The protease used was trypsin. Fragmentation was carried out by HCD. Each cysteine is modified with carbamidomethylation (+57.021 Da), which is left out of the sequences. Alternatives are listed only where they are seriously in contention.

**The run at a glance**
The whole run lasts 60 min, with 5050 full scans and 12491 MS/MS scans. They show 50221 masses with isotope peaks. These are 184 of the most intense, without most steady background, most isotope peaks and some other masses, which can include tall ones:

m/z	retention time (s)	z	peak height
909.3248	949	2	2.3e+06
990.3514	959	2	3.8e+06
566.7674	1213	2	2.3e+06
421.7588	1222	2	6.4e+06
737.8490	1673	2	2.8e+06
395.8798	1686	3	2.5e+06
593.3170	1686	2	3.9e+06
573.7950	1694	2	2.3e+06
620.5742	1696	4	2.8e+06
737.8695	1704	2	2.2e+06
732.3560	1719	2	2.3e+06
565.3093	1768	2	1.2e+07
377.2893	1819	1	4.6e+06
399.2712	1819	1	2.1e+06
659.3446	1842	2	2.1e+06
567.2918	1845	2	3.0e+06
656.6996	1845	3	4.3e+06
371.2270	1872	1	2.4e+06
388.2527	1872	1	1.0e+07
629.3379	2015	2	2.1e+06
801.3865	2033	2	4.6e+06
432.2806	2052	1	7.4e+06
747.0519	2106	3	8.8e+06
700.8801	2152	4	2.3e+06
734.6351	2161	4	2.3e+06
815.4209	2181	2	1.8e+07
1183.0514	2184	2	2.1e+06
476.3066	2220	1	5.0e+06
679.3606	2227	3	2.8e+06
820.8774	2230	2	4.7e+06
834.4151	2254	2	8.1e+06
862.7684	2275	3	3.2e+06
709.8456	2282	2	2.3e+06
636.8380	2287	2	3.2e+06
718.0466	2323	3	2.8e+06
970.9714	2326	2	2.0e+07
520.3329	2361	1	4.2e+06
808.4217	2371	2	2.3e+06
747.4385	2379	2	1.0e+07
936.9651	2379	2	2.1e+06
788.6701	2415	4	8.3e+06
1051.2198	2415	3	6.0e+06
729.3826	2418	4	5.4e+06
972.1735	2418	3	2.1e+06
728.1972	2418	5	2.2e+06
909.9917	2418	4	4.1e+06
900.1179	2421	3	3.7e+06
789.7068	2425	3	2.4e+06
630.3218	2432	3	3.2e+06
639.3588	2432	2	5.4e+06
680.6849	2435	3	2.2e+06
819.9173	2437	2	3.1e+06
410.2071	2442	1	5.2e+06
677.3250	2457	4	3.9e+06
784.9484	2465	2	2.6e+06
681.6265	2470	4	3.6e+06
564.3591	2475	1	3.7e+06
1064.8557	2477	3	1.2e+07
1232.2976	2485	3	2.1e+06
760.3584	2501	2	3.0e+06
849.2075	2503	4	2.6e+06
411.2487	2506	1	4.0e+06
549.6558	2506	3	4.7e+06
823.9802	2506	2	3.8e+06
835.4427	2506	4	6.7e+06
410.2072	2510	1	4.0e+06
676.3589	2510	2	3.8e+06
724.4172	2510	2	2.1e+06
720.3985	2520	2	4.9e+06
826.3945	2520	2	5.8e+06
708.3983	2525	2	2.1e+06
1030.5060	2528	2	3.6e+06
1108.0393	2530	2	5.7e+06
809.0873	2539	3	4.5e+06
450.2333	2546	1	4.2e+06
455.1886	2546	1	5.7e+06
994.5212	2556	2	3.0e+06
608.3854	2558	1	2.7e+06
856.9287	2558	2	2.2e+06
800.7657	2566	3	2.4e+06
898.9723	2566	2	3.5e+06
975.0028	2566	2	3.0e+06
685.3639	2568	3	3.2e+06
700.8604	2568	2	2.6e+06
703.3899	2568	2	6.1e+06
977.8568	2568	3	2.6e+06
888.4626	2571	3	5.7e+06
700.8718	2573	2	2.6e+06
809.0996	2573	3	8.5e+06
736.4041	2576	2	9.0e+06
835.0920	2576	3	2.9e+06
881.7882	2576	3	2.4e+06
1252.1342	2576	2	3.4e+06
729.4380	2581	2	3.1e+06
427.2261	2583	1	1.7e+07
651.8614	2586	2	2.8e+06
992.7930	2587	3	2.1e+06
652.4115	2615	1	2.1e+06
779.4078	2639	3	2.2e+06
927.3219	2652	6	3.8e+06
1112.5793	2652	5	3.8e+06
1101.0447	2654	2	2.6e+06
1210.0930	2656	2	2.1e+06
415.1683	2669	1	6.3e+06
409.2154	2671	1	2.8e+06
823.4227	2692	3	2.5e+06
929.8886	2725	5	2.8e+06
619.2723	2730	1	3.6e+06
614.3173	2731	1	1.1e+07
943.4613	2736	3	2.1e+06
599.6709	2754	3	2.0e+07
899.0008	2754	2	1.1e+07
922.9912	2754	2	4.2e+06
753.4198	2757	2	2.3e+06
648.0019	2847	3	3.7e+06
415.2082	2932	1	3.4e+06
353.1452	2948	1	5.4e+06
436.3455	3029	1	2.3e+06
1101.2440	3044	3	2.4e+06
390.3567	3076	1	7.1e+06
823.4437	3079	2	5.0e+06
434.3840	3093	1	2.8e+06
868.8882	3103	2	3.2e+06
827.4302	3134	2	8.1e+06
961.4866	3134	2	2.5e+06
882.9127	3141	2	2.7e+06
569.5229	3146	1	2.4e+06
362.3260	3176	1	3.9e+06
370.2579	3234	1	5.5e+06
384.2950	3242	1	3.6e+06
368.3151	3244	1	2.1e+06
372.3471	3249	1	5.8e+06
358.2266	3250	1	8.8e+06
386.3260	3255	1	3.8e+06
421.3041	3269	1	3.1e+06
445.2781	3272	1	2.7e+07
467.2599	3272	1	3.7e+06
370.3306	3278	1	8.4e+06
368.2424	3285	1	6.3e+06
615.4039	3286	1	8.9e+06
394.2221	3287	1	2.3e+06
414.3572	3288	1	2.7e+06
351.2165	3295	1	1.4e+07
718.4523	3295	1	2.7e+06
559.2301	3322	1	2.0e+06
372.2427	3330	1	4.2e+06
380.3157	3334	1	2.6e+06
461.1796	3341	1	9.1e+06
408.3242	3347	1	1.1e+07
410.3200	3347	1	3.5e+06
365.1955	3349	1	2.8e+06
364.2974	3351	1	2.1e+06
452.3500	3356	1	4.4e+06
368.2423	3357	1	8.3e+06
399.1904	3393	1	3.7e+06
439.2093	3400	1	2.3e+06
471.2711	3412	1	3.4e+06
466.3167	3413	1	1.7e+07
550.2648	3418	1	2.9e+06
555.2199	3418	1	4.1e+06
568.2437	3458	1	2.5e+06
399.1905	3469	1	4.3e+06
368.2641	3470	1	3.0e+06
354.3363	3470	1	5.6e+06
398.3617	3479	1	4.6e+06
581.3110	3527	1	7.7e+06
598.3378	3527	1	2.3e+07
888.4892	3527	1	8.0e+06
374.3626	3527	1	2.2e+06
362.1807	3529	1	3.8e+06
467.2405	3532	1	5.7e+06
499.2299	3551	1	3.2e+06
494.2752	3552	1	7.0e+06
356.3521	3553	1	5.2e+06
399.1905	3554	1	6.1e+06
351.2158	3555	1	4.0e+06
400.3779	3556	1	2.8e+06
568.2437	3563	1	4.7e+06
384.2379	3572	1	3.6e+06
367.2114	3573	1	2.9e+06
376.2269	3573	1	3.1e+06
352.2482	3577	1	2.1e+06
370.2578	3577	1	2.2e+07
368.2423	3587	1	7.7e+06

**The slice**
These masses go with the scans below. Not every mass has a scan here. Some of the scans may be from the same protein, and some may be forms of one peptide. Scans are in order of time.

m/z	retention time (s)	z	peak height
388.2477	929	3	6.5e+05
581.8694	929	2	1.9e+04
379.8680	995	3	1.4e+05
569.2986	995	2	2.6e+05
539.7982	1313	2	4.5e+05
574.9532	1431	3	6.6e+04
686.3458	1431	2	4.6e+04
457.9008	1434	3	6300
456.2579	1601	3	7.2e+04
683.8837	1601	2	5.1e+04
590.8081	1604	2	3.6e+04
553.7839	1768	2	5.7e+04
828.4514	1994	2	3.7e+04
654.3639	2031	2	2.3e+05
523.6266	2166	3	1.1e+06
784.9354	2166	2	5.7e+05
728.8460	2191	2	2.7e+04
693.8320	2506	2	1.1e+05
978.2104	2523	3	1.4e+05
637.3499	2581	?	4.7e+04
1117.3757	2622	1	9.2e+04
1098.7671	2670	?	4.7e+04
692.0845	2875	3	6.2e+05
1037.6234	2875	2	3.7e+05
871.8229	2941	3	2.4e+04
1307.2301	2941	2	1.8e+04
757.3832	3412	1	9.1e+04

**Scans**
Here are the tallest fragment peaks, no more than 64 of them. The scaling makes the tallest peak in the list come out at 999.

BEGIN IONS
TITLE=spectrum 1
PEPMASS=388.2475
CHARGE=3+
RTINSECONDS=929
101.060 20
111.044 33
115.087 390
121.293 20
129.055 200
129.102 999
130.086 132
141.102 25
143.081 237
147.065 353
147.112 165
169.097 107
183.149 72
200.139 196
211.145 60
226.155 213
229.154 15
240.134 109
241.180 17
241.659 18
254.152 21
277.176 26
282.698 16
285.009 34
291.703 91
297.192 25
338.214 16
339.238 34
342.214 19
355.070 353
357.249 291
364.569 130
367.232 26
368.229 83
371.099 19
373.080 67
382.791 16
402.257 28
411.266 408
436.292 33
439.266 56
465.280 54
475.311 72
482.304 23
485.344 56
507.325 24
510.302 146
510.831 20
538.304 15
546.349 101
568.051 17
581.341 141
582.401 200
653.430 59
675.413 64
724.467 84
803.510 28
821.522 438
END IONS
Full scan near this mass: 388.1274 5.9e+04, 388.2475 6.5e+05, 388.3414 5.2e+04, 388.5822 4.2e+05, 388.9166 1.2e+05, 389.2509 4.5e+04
Proposed sequence: AAAKPAAPKPIK (confidence 0.99)
Peak annotations:
- 147.112: y1
- 357.249: y3
- 485.344: y4
- 582.401: y5
- 291.703: y5 2+
- 653.430: y6
- 724.467: y7
- 821.522: y8
- 411.266: y8 2+
- 475.311: y9 2+
- 510.831: y10 2+
- 546.349: y11 2+
- 364.569: y11 3+
- 143.081: b2
- 342.214: b4
- 439.266: b5
- 510.302: b6
- 581.341: b7
- 129.102: y1-H2O
- 130.086: y1-NH3
- 339.238: y3-H2O
- 115.087: a2
- 141.102: int(PA-CO)
- 169.097: int(PA)
- 183.149: int(PI-CO)
- 200.139: int(AK)
- 211.145: int(PI)
- 226.155: int(KP)
- 240.134: int(PAA)
- 297.192: int(AKP)
- 368.229: int(AAKP)
- 436.292: int(PKPI)
- 465.280: int(PAAPK)

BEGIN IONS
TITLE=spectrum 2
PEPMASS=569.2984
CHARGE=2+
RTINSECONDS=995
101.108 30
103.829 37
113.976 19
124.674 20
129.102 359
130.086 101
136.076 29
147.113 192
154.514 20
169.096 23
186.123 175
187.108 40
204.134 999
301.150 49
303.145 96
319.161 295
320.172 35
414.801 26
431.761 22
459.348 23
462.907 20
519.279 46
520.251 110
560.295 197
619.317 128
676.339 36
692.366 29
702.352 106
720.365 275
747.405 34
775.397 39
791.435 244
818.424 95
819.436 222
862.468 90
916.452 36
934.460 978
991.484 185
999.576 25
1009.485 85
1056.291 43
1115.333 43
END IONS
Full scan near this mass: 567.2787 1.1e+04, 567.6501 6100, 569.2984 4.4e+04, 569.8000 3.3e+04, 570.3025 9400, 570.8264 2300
Proposed sequence: YRAEVTVDGK (confidence 0.99)
Peak annotations:
- 147.113: y1
- 204.134: y2
- 319.161: y3
- 519.279: y5
- 818.424: y8
- 320.172: b2
- 520.251: b4
- 619.317: b5
- 720.365: b6
- 819.436: b7
- 934.460: b8
- 991.484: b9
- 129.102: y1-H2O
- 130.086: y1-NH3
- 186.123: y2-H2O
- 187.108: y2-NH3
- 301.150: y3-H2O
- 303.145: b2-NH3
- 702.352: b6-H2O
- 916.452: b8-H2O
- 791.435: a7
- 560.295: prec-H2O 2+
- 101.108: imm(K)
- 136.076: imm(Y)

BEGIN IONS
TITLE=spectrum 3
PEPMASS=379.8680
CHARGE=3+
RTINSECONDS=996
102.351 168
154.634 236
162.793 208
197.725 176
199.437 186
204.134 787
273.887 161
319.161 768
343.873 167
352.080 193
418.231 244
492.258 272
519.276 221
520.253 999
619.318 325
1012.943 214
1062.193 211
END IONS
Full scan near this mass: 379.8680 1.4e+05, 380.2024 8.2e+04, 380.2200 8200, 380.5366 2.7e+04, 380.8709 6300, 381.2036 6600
The same neutral mass as scan 2, at another charge and at about the same time. Recurring here: scan 2's b4, b5, y2, y3 and y5.
Proposed sequence: YRAEVTVDGK (confidence 0.99)
Peak annotations:
- 204.134: y2
- 319.161: y3
- 418.231: y4
- 519.276: y5
- 520.253: b4
- 619.318: b5
- 492.258: a4

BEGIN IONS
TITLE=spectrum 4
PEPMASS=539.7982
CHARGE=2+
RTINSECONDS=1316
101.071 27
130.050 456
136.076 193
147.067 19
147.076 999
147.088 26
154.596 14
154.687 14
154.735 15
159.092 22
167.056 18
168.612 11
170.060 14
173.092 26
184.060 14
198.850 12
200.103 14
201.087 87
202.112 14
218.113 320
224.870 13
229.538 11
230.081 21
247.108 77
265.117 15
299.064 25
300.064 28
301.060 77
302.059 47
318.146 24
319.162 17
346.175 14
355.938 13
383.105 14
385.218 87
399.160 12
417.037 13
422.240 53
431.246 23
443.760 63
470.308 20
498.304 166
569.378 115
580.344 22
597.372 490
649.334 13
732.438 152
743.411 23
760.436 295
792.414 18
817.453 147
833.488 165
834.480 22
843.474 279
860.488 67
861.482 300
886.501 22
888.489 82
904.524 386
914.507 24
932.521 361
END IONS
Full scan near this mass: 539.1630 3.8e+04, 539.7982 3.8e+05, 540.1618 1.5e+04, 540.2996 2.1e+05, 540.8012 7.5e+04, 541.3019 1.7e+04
Proposed sequence: RVEIVYTAQ (confidence 0.99)
Peak annotations:
- 147.076: y1
- 218.113: y2
- 319.162: y3
- 385.218: b3
- 498.304: b4
- 597.372: b5
- 760.436: b6
- 861.482: b7
- 431.246: b7 2+
- 932.521: b8
- 130.050: y1-NH3
- 200.103: y2-H2O
- 201.087: y2-NH3
- 580.344: b5-NH3
- 743.411: b6-NH3
- 843.474: b7-H2O
- 422.240: b7-H2O 2+
- 914.507: b8-H2O
- 470.308: a4
- 569.378: a5
- 732.438: a6
- 833.488: a7
- 904.524: a8
- 173.092: int(TA)
- 247.108: int(YT-H2O)
- 265.117: int(YT)
- 101.071: imm(Q)
- 136.076: imm(Y)

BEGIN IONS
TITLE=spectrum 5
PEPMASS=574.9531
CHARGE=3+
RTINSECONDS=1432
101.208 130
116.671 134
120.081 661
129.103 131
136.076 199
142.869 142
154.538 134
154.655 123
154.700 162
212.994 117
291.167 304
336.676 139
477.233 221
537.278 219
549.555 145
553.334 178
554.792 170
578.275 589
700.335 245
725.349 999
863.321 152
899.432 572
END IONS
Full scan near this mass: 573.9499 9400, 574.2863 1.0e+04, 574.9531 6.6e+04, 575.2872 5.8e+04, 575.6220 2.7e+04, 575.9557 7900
Proposed sequence: TGQHLYAQVFTADGSK (confidence 0.90)
Peak annotations:
- 291.167: y3
- 477.233: y5
- 578.275: y6
- 725.349: y7
- 537.278: b5
- 700.335: b6
- 899.432: b8
- 129.103: y1-H2O
- 120.081: imm(F)
- 136.076: imm(Y)

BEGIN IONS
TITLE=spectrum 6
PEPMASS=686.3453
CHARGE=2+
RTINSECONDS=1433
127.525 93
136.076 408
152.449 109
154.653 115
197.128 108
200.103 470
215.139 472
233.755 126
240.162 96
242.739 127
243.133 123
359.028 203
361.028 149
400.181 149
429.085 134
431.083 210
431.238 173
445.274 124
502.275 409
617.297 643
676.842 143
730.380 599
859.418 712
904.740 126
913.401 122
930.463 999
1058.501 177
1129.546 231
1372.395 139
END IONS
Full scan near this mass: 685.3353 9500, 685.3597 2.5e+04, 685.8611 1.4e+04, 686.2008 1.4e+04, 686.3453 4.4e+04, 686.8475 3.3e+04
Proposed sequence: ELAQAEIDAAANR (confidence 0.99)
Peak annotations:
- 431.238: y4
- 502.275: y5
- 617.297: y6
- 730.380: y7
- 859.418: y8
- 930.463: y9
- 1129.546: y11
- 243.133: b2
- 215.139: a2
- 200.103: int(AQ)
- 400.181: int(AQAE)

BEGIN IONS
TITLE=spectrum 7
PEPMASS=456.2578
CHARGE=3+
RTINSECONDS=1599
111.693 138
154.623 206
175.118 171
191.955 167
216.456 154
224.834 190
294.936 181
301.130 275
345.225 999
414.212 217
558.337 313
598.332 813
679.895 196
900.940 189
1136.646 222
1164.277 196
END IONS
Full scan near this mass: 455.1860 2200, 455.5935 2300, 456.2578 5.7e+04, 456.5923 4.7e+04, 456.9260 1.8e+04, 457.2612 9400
Proposed sequence: YHLALPNNVAVR (confidence 0.99)
Peak annotations:
- 175.118: y1
- 345.225: y3
- 558.337: y5
- 301.130: b2
- 414.212: b3
- 598.332: b5

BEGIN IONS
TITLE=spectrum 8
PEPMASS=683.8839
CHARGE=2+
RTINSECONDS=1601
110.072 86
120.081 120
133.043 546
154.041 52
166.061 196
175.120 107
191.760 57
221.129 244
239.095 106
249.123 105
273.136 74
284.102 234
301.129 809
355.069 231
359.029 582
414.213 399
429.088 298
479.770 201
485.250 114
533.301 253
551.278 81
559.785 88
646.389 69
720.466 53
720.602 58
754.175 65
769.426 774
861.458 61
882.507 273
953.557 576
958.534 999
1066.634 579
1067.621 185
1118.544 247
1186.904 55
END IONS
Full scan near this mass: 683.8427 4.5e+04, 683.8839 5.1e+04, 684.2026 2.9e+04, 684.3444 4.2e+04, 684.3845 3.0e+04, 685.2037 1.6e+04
The same neutral mass as scan 7, at another charge and at about the same time. Recurring here: scan 7's b2, b3 and y1.
Proposed sequence: YHLALPNNVAVR (confidence 0.90)
Peak annotations:
- 175.120: y1
- 769.426: y7
- 882.507: y8
- 953.557: y9
- 1066.634: y10
- 301.129: b2
- 414.213: b3
- 485.250: b4
- 273.136: a2
- 110.072: imm(H)

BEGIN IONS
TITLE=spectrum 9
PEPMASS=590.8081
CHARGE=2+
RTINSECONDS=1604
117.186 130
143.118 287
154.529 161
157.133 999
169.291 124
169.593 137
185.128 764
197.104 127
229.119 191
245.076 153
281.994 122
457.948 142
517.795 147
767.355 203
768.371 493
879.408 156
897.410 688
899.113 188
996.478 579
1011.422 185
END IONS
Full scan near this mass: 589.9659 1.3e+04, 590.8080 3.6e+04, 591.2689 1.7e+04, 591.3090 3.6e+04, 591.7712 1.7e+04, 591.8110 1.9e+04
Proposed sequence: ALVEYDETLK (confidence 0.80)
Peak annotations:
- 768.371: y6
- 897.410: y7
- 996.478: y8
- 185.128: b2
- 879.408: y7-H2O
- 157.133: a2
- 229.119: int(VE)
- 245.076: int(DE)

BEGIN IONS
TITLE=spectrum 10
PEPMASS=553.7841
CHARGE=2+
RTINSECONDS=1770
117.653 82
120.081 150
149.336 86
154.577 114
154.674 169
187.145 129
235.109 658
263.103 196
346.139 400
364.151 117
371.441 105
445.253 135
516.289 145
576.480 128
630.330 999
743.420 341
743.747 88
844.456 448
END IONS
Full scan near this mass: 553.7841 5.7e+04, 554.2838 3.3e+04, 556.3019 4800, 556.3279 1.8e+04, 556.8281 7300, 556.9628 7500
Proposed sequence: DFTLNANVGR (confidence 0.99)
Peak annotations:
- 445.253: y4
- 516.289: y5
- 630.330: y6
- 743.420: y7
- 844.456: y8
- 263.103: b2
- 364.151: b3
- 346.139: b3-H2O
- 235.109: a2
- 120.081: imm(F)

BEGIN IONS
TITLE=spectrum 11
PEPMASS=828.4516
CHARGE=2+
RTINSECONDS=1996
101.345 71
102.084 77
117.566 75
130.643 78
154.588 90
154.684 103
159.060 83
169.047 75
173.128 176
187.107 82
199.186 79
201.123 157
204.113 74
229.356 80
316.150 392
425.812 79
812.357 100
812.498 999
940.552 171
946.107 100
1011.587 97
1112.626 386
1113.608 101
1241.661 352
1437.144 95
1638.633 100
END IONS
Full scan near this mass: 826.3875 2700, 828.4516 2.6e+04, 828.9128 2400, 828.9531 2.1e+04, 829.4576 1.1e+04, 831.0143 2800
Proposed sequence: TVDVETAQPVLTLNR (confidence 0.99)
Peak annotations:
- 812.498: y7
- 940.552: y8
- 1011.587: y9
- 1112.626: y10
- 1241.661: y11
- 201.123: b2
- 316.150: b3
- 173.128: a2

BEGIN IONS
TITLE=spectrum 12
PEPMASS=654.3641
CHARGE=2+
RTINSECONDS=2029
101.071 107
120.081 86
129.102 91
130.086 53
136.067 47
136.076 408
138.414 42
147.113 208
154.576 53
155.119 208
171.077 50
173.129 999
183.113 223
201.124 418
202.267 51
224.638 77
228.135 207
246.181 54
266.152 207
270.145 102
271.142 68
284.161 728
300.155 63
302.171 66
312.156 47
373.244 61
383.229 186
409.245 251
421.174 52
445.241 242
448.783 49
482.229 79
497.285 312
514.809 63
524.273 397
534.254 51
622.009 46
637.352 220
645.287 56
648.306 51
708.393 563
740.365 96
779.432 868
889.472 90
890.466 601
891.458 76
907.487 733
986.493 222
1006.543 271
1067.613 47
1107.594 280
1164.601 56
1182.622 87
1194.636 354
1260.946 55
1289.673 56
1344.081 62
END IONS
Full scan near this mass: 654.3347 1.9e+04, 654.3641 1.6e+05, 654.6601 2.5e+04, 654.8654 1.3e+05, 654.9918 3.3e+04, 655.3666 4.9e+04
Proposed sequence: ISTVQAAIDYVK (confidence 0.99)
Peak annotations:
- 147.113: y1
- 246.181: y2
- 409.245: y3
- 524.273: y4
- 637.352: y5
- 708.393: y6
- 779.432: y7
- 907.487: y8
- 1006.543: y9
- 1107.594: y10
- 1194.636: y11
- 201.124: b2
- 302.171: b3
- 129.102: y1-H2O
- 130.086: y1-NH3
- 889.472: y8-H2O
- 890.466: y8-NH3
- 445.241: y8-H2O 2+
- 183.113: b2-H2O
- 284.161: b3-H2O
- 383.229: b4-H2O
- 173.129: a2
- 228.135: int(VQ)
- 271.142: int(QAA)
- 300.155: int(AID)
- 101.071: imm(Q)
- 136.076: imm(Y)

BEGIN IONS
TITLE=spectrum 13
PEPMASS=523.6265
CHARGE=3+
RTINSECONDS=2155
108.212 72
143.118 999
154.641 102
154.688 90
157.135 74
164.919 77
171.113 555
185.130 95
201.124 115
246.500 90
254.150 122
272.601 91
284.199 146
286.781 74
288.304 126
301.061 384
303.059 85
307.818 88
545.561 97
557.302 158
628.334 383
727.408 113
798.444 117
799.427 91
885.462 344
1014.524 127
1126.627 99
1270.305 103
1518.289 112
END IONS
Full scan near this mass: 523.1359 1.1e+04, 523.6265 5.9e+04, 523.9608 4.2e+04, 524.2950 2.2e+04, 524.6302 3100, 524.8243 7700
Proposed sequence: AVLASLESAVASSVHK (confidence 0.99)
Peak annotations:
- 557.302: y5
- 628.334: y6
- 727.408: y7
- 798.444: y8
- 885.462: y9
- 1014.524: y10
- 171.113: b2
- 284.199: b3
- 143.118: a2
- 157.135: int(LA-CO)
- 185.130: int(LA)
- 201.124: int(SL)

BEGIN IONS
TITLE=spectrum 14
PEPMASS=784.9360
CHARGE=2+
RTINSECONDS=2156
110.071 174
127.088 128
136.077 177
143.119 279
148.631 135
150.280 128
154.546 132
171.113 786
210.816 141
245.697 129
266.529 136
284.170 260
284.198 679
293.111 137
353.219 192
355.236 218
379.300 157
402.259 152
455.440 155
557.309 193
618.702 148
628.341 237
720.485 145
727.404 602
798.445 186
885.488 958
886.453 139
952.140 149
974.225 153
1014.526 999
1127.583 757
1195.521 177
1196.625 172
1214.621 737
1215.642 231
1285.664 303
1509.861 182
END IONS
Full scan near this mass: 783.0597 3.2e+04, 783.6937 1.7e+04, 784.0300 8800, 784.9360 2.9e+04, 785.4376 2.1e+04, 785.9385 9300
Same neutral mass as scan 13, at another charge and at about the same time. The peaks in common include scan 13's b2, b3, y5, y6, y7, y8 and y10.
Proposed sequence: AVLASLESAVASSVHK (confidence 0.99)
Peak annotations:
- 284.170: y2
- 557.309: y5
- 628.341: y6
- 727.404: y7
- 798.445: y8
- 885.488: y9
- 1014.526: y10
- 1127.583: y11
- 1214.621: y12
- 1285.664: y13
- 171.113: b2
- 284.198: b3
- 355.236: b4
- 1196.625: y12-H2O
- 143.119: a2
- 110.071: imm(H)

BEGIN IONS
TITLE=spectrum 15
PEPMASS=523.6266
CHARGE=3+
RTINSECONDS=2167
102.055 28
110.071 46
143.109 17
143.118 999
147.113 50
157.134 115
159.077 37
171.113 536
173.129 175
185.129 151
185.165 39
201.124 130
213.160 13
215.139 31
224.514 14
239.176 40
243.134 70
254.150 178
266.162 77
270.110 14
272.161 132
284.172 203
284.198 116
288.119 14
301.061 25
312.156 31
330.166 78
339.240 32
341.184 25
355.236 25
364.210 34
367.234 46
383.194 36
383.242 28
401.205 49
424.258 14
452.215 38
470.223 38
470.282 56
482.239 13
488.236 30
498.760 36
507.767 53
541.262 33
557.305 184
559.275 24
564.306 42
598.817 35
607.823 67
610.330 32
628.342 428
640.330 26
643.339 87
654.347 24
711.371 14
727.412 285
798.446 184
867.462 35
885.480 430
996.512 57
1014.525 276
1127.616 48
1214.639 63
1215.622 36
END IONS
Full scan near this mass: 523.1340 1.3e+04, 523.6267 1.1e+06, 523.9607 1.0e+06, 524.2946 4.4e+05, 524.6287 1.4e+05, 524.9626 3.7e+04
The same precursor as scan 13 and at about the same time. The peaks in common include scan 13's b2, b3, y5, y6, y7, y8, y9 and y10.
Proposed sequence: AVLASLESAVASSVHK (confidence 0.99)
Peak annotations:
- 147.113: y1
- 284.172: y2
- 383.242: y3
- 557.305: y5
- 628.342: y6
- 727.412: y7
- 364.210: y7 2+
- 798.446: y8
- 885.480: y9
- 1014.525: y10
- 507.767: y10 2+
- 1127.616: y11
- 564.306: y11 2+
- 1214.639: y12
- 607.823: y12 2+
- 643.339: y13 2+
- 171.113: b2
- 284.198: b3
- 355.236: b4
- 266.162: y2-H2O
- 610.330: y6-H2O
- 867.462: y9-H2O
- 996.512: y10-H2O
- 498.760: y10-H2O 2+
- 598.817: y12-H2O 2+
- 424.258: b5-H2O
- 143.118: a2
- 157.134: int(LA-CO)
- 159.077: int(AS)
- 173.129: int(SL-CO)
- 185.129: int(LA)
- 185.165: int(VL-CO)
- 201.124: int(SL)
- 213.160: int(VL)
- 215.139: int(LE-CO)
- 243.134: int(LE)
- 254.150: int(LAS-H2O)
- 270.110: int(ESA-H2O)
- 272.161: int(LAS)
- 288.119: int(ESA)
- 312.156: int(SLE-H2O)
- 330.166: int(SLE)
- 401.205: int(ASLE)
- 102.055: imm(E)
- 110.071: imm(H)

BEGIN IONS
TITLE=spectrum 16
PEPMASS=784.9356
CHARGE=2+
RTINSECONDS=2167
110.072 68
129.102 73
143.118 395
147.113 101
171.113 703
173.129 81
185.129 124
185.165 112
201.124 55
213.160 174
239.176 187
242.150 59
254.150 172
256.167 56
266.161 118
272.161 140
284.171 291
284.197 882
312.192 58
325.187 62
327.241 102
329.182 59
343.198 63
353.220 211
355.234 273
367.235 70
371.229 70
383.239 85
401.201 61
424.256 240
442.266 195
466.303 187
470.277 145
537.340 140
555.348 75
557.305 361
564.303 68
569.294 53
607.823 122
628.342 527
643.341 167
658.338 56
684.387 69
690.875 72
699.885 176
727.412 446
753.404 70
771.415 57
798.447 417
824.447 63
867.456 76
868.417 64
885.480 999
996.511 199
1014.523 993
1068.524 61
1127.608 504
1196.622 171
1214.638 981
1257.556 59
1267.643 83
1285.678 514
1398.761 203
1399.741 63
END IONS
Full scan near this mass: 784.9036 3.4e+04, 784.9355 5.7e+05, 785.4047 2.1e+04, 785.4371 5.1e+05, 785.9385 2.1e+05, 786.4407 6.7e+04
Same precursor as scan 14 and at about the same time. Shared peaks include scan 14's y5, y6, y7, y8, y9, y10, y11 and y12.
Proposed sequence: AVLASLESAVASSVHK (confidence 0.99)
Peak annotations:
- 147.113: y1
- 284.171: y2
- 383.239: y3
- 470.277: y4
- 557.305: y5
- 628.342: y6
- 727.412: y7
- 798.447: y8
- 885.480: y9
- 1014.523: y10
- 1127.608: y11
- 564.303: y11 2+
- 1214.638: y12
- 607.823: y12 2+
- 643.341: y13 2+
- 1398.761: y14
- 699.885: y14 2+
- 171.113: b2
- 284.197: b3
- 355.234: b4
- 442.266: b5
- 555.348: b6
- 684.387: b7
- 129.102: y1-H2O
- 266.161: y2-H2O
- 996.511: y10-H2O
- 1196.622: y12-H2O
- 690.875: y14-H2O 2+
- 424.256: b5-H2O
- 537.340: b6-H2O
- 824.447: b9-H2O
- 143.118: a2
- 327.241: a4
- 173.129: int(SL-CO)
- 185.129: int(LA)
- 185.165: int(VL-CO)
- 201.124: int(SL)
- 213.160: int(VL)
- 242.150: int(AVA)
- 254.150: int(LAS-H2O)
- 272.161: int(LAS)
- 329.182: int(SAVA)
- 371.229: int(VLAS)
- 401.201: int(ASLE)
- 110.072: imm(H)

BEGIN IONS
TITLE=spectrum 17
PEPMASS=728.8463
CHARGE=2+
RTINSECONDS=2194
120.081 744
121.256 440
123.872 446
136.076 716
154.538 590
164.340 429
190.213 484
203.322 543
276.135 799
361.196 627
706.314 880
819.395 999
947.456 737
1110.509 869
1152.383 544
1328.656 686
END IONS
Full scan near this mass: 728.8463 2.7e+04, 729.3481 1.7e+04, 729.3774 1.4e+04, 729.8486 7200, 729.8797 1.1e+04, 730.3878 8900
Proposed sequence: AFGAYQISEEWR (confidence 0.99)
Peak annotations:
- 361.196: y2
- 706.314: y5
- 819.395: y6
- 947.456: y7
- 1110.509: y8
- 276.135: b3
- 120.081: imm(F)
- 136.076: imm(Y)

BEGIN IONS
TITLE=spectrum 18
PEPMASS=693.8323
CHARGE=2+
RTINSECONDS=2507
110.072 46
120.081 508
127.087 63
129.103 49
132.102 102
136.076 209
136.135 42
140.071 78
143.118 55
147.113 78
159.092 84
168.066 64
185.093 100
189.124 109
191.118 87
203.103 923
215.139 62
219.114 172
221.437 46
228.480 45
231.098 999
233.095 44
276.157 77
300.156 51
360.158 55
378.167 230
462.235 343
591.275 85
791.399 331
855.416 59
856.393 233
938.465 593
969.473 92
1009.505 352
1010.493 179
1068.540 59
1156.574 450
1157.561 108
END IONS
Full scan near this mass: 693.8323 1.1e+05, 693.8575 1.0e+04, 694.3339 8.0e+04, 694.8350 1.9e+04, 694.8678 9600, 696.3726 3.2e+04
Proposed sequence: TEFAFSLEWEK (confidence 0.99)
Peak annotations:
- 147.113: y1
- 276.157: y2
- 462.235: y3
- 591.275: y4
- 791.399: y6
- 938.465: y7
- 1009.505: y8
- 1156.574: y9
- 231.098: b2
- 378.167: b3
- 129.103: y1-H2O
- 360.158: b3-H2O
- 203.103: a2
- 191.118: int(FA-CO)
- 219.114: int(FA)
- 120.081: imm(F)
- 159.092: imm(W)

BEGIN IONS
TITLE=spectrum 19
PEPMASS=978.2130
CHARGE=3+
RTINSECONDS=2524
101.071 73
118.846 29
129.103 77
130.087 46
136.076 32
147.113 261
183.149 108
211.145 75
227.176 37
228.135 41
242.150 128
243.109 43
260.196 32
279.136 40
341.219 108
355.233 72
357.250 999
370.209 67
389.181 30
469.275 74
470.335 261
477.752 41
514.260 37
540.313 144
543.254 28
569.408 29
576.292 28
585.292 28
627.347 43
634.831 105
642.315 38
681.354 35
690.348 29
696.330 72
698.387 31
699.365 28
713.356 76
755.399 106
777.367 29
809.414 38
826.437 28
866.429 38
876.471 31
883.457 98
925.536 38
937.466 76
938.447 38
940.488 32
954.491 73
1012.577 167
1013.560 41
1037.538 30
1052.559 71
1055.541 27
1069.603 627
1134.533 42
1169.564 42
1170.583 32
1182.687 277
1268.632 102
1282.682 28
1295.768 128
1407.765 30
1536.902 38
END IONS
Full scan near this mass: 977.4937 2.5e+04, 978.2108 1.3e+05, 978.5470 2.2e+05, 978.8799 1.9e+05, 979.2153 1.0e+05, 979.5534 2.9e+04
Proposed sequence: LLNQASANAATNVQLQLLGSNNQVLPIK (confidence 0.99)
Peak annotations:
- 147.113: y1
- 260.196: y2
- 357.250: y3
- 470.335: y4
- 569.408: y5
- 925.536: y8
- 1012.577: y9
- 1069.603: y10
- 1182.687: y11
- 1295.768: y12
- 1536.902: y14
- 227.176: b2
- 341.219: b3
- 469.275: b4
- 540.313: b5
- 627.347: b6
- 698.387: b7
- 883.457: b9
- 954.491: b10
- 1055.541: b11
- 129.103: y1-H2O
- 130.087: y1-NH3
- 1052.559: y10-NH3
- 681.354: b7-NH3
- 866.429: b9-NH3
- 937.466: b10-NH3
- 1037.538: b11-H2O
- 183.149: int(LP-CO)
- 211.145: int(LP)
- 228.135: int(LN)
- 242.150: int(QL)
- 243.109: int(NQ)
- 355.233: int(LQL)
- 370.209: int(QLQ)
- 101.071: imm(Q)

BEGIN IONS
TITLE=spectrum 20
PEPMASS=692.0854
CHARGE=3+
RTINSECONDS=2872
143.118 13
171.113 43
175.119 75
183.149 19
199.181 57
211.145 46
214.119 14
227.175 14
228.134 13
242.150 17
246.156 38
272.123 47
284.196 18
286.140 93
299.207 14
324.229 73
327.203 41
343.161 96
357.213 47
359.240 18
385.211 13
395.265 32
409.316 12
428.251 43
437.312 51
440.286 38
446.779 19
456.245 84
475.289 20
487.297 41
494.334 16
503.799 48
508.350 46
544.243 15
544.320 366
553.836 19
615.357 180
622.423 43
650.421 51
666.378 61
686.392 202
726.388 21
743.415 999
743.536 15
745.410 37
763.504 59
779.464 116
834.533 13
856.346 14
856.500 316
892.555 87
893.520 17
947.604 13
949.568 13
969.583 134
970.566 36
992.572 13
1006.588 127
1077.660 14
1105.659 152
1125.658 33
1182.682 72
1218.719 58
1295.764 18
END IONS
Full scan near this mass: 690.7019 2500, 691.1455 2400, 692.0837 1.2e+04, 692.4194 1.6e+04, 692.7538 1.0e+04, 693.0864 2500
Proposed sequence: IGDVAPILIGGVLIGAAGQIAR (confidence 0.99)
Peak annotations:
- 175.119: y1
- 246.156: y2
- 359.240: y3
- 487.297: y4
- 544.320: y5
- 615.357: y6
- 686.392: y7
- 743.415: y8
- 856.500: y9
- 969.583: y10
- 1182.682: y13
- 171.113: b2
- 286.140: b3
- 385.211: b4
- 456.245: b5
- 666.378: b7
- 779.464: b8
- 892.555: b9
- 949.568: b10
- 1006.588: b11
- 1105.659: b12
- 726.388: y8-NH3
- 143.118: a2
- 357.213: a4
- 428.251: a5
- 1077.660: a12
- 183.149: int(PI-CO)
- 199.181: int(IL-CO)
- 211.145: int(PI)
- 214.119: int(GGV)
- 227.175: int(IL)
- 228.134: int(IGG)
- 242.150: int(QI)
- 272.123: int(GDV)
- 284.196: int(LIG)
- 324.229: int(PIL)
- 327.203: int(IGGV)
- 343.161: int(GDVA)
- 395.265: int(APIL)
- 437.312: int(PILI)
- 494.334: int(PILIG)

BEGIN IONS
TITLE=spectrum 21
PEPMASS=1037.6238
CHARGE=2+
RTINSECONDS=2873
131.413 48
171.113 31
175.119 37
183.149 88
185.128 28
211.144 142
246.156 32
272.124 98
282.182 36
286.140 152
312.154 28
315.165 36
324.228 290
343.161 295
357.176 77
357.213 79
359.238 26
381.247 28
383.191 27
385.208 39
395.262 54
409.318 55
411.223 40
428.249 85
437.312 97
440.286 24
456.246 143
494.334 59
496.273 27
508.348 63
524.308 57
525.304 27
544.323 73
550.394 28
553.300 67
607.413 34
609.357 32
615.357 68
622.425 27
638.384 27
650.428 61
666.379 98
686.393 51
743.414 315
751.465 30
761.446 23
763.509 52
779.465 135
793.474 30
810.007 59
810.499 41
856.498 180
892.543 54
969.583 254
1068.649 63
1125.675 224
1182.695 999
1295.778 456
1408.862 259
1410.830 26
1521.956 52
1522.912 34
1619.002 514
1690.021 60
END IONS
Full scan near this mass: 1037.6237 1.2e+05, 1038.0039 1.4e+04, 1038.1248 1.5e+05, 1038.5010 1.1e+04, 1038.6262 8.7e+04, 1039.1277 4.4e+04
The same neutral mass as scan 20, at another charge and at about the same time. The peaks in common include scan 20's y3, y5, y6, y7, y8, y9, y10 and y13.
Proposed sequence: IGDVAPILIGGVLIGAAGQIAR (confidence 0.99)
Peak annotations:
- 175.119: y1
- 246.156: y2
- 359.238: y3
- 544.323: y5
- 615.357: y6
- 686.393: y7
- 743.414: y8
- 856.498: y9
- 969.583: y10
- 1068.649: y11
- 1125.675: y12
- 1182.695: y13
- 1295.778: y14
- 1408.862: y15
- 1521.956: y16
- 1619.002: y17
- 810.007: y17 2+
- 1690.021: y18
- 171.113: b2
- 286.140: b3
- 385.208: b4
- 456.246: b5
- 553.300: b6
- 666.379: b7
- 779.465: b8
- 892.543: b9
- 761.446: b8-H2O
- 357.213: a4
- 428.249: a5
- 525.304: a6
- 638.384: a7
- 183.149: int(PI-CO)
- 185.128: int(IA)
- 211.144: int(PI)
- 272.124: int(GDV)
- 282.182: int(API)
- 324.228: int(PIL)
- 343.161: int(GDVA)
- 381.247: int(VAPI)
- 383.191: int(DVAP)
- 395.262: int(APIL)
- 437.312: int(PILI)
- 494.334: int(PILIG)

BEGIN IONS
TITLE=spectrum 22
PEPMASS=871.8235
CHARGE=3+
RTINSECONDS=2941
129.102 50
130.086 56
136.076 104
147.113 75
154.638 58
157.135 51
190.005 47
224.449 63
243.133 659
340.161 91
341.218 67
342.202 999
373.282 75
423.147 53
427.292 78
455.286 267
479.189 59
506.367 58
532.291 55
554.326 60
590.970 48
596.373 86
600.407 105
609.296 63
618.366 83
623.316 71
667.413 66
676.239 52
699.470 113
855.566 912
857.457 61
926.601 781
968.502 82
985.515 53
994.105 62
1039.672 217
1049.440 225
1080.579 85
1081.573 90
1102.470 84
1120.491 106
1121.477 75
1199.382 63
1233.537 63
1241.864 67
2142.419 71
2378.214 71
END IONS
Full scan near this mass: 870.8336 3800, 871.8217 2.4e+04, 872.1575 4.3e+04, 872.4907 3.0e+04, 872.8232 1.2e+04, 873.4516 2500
Proposed sequence: IEVLPGGQSSLYGSDAIAGVVNIILK (confidence 0.90)
Peak annotations:
- 147.113: y1
- 373.282: y3
- 600.407: y5
- 699.470: y6
- 855.566: y8
- 926.601: y9
- 243.133: b2
- 342.202: b3
- 455.286: b4
- 968.502: b10
- 129.102: y1-H2O
- 130.086: y1-NH3
- 427.292: a4
- 340.161: int(PGGQ)
- 341.218: int(NII)
- 423.147: int(YGSD)
- 136.076: imm(Y)

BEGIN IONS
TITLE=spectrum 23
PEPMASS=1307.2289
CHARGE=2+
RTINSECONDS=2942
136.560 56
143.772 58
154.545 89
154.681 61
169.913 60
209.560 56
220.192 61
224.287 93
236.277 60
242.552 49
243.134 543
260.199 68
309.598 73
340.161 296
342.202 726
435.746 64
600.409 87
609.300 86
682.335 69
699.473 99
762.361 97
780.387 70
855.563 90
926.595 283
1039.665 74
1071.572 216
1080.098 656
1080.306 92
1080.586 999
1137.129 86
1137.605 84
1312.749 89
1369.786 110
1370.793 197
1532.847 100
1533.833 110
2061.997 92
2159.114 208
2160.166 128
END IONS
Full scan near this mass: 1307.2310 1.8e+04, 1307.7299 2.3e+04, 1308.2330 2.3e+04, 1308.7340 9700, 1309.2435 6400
The same neutral mass as scan 22, at another charge and at about the same time. The peaks in common include scan 22's b2, b3, y5, y6, y8 and y9.
Proposed sequence: IEVLPGGQSSLYGSDAIAGVVNIILK (confidence 0.90)
Peak annotations:
- 260.199: y2
- 600.409: y5
- 699.473: y6
- 855.563: y8
- 926.595: y9
- 1369.786: y14
- 1532.847: y15
- 1080.098: y22 2+
- 243.134: b2
- 342.202: b3
- 1071.572: y22-NH3 2+
- 340.161: int(PGGQ)

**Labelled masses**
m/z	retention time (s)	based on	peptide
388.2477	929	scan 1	AAAKPAAPKPIK
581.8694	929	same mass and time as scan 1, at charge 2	AAAKPAAPKPIK
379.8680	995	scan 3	YRAEVTVDGK
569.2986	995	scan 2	YRAEVTVDGK
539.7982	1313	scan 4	RVEIVYTAQ
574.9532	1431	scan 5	TGQHLYAQVFTADGSK
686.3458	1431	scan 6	ELAQAEIDAAANR
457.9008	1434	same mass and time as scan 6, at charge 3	ELAQAEIDAAANR
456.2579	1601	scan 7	YHLALPNNVAVR
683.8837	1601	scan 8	YHLALPNNVAVR
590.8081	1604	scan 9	ALVEYDETLK (uncertain)
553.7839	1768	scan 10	DFTLNANVGR
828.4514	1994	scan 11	TVDVETAQPVLTLNR
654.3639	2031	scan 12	ISTVQAAIDYVK
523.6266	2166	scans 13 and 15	AVLASLESAVASSVHK
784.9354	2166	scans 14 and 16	AVLASLESAVASSVHK
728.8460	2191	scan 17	AFGAYQISEEWR
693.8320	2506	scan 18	TEFAFSLEWEK
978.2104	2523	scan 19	LLNQASANAATNVQLQLLGSNNQVLPIK
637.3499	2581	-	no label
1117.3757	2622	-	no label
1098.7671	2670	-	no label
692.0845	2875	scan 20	IGDVAPILIGGVLIGAAGQIAR
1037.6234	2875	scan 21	IGDVAPILIGGVLIGAAGQIAR
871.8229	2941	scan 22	IEVLPGGQSSLYGSDAIAGVVNIILK
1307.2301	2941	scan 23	IEVLPGGQSSLYGSDAIAGVVNIILK
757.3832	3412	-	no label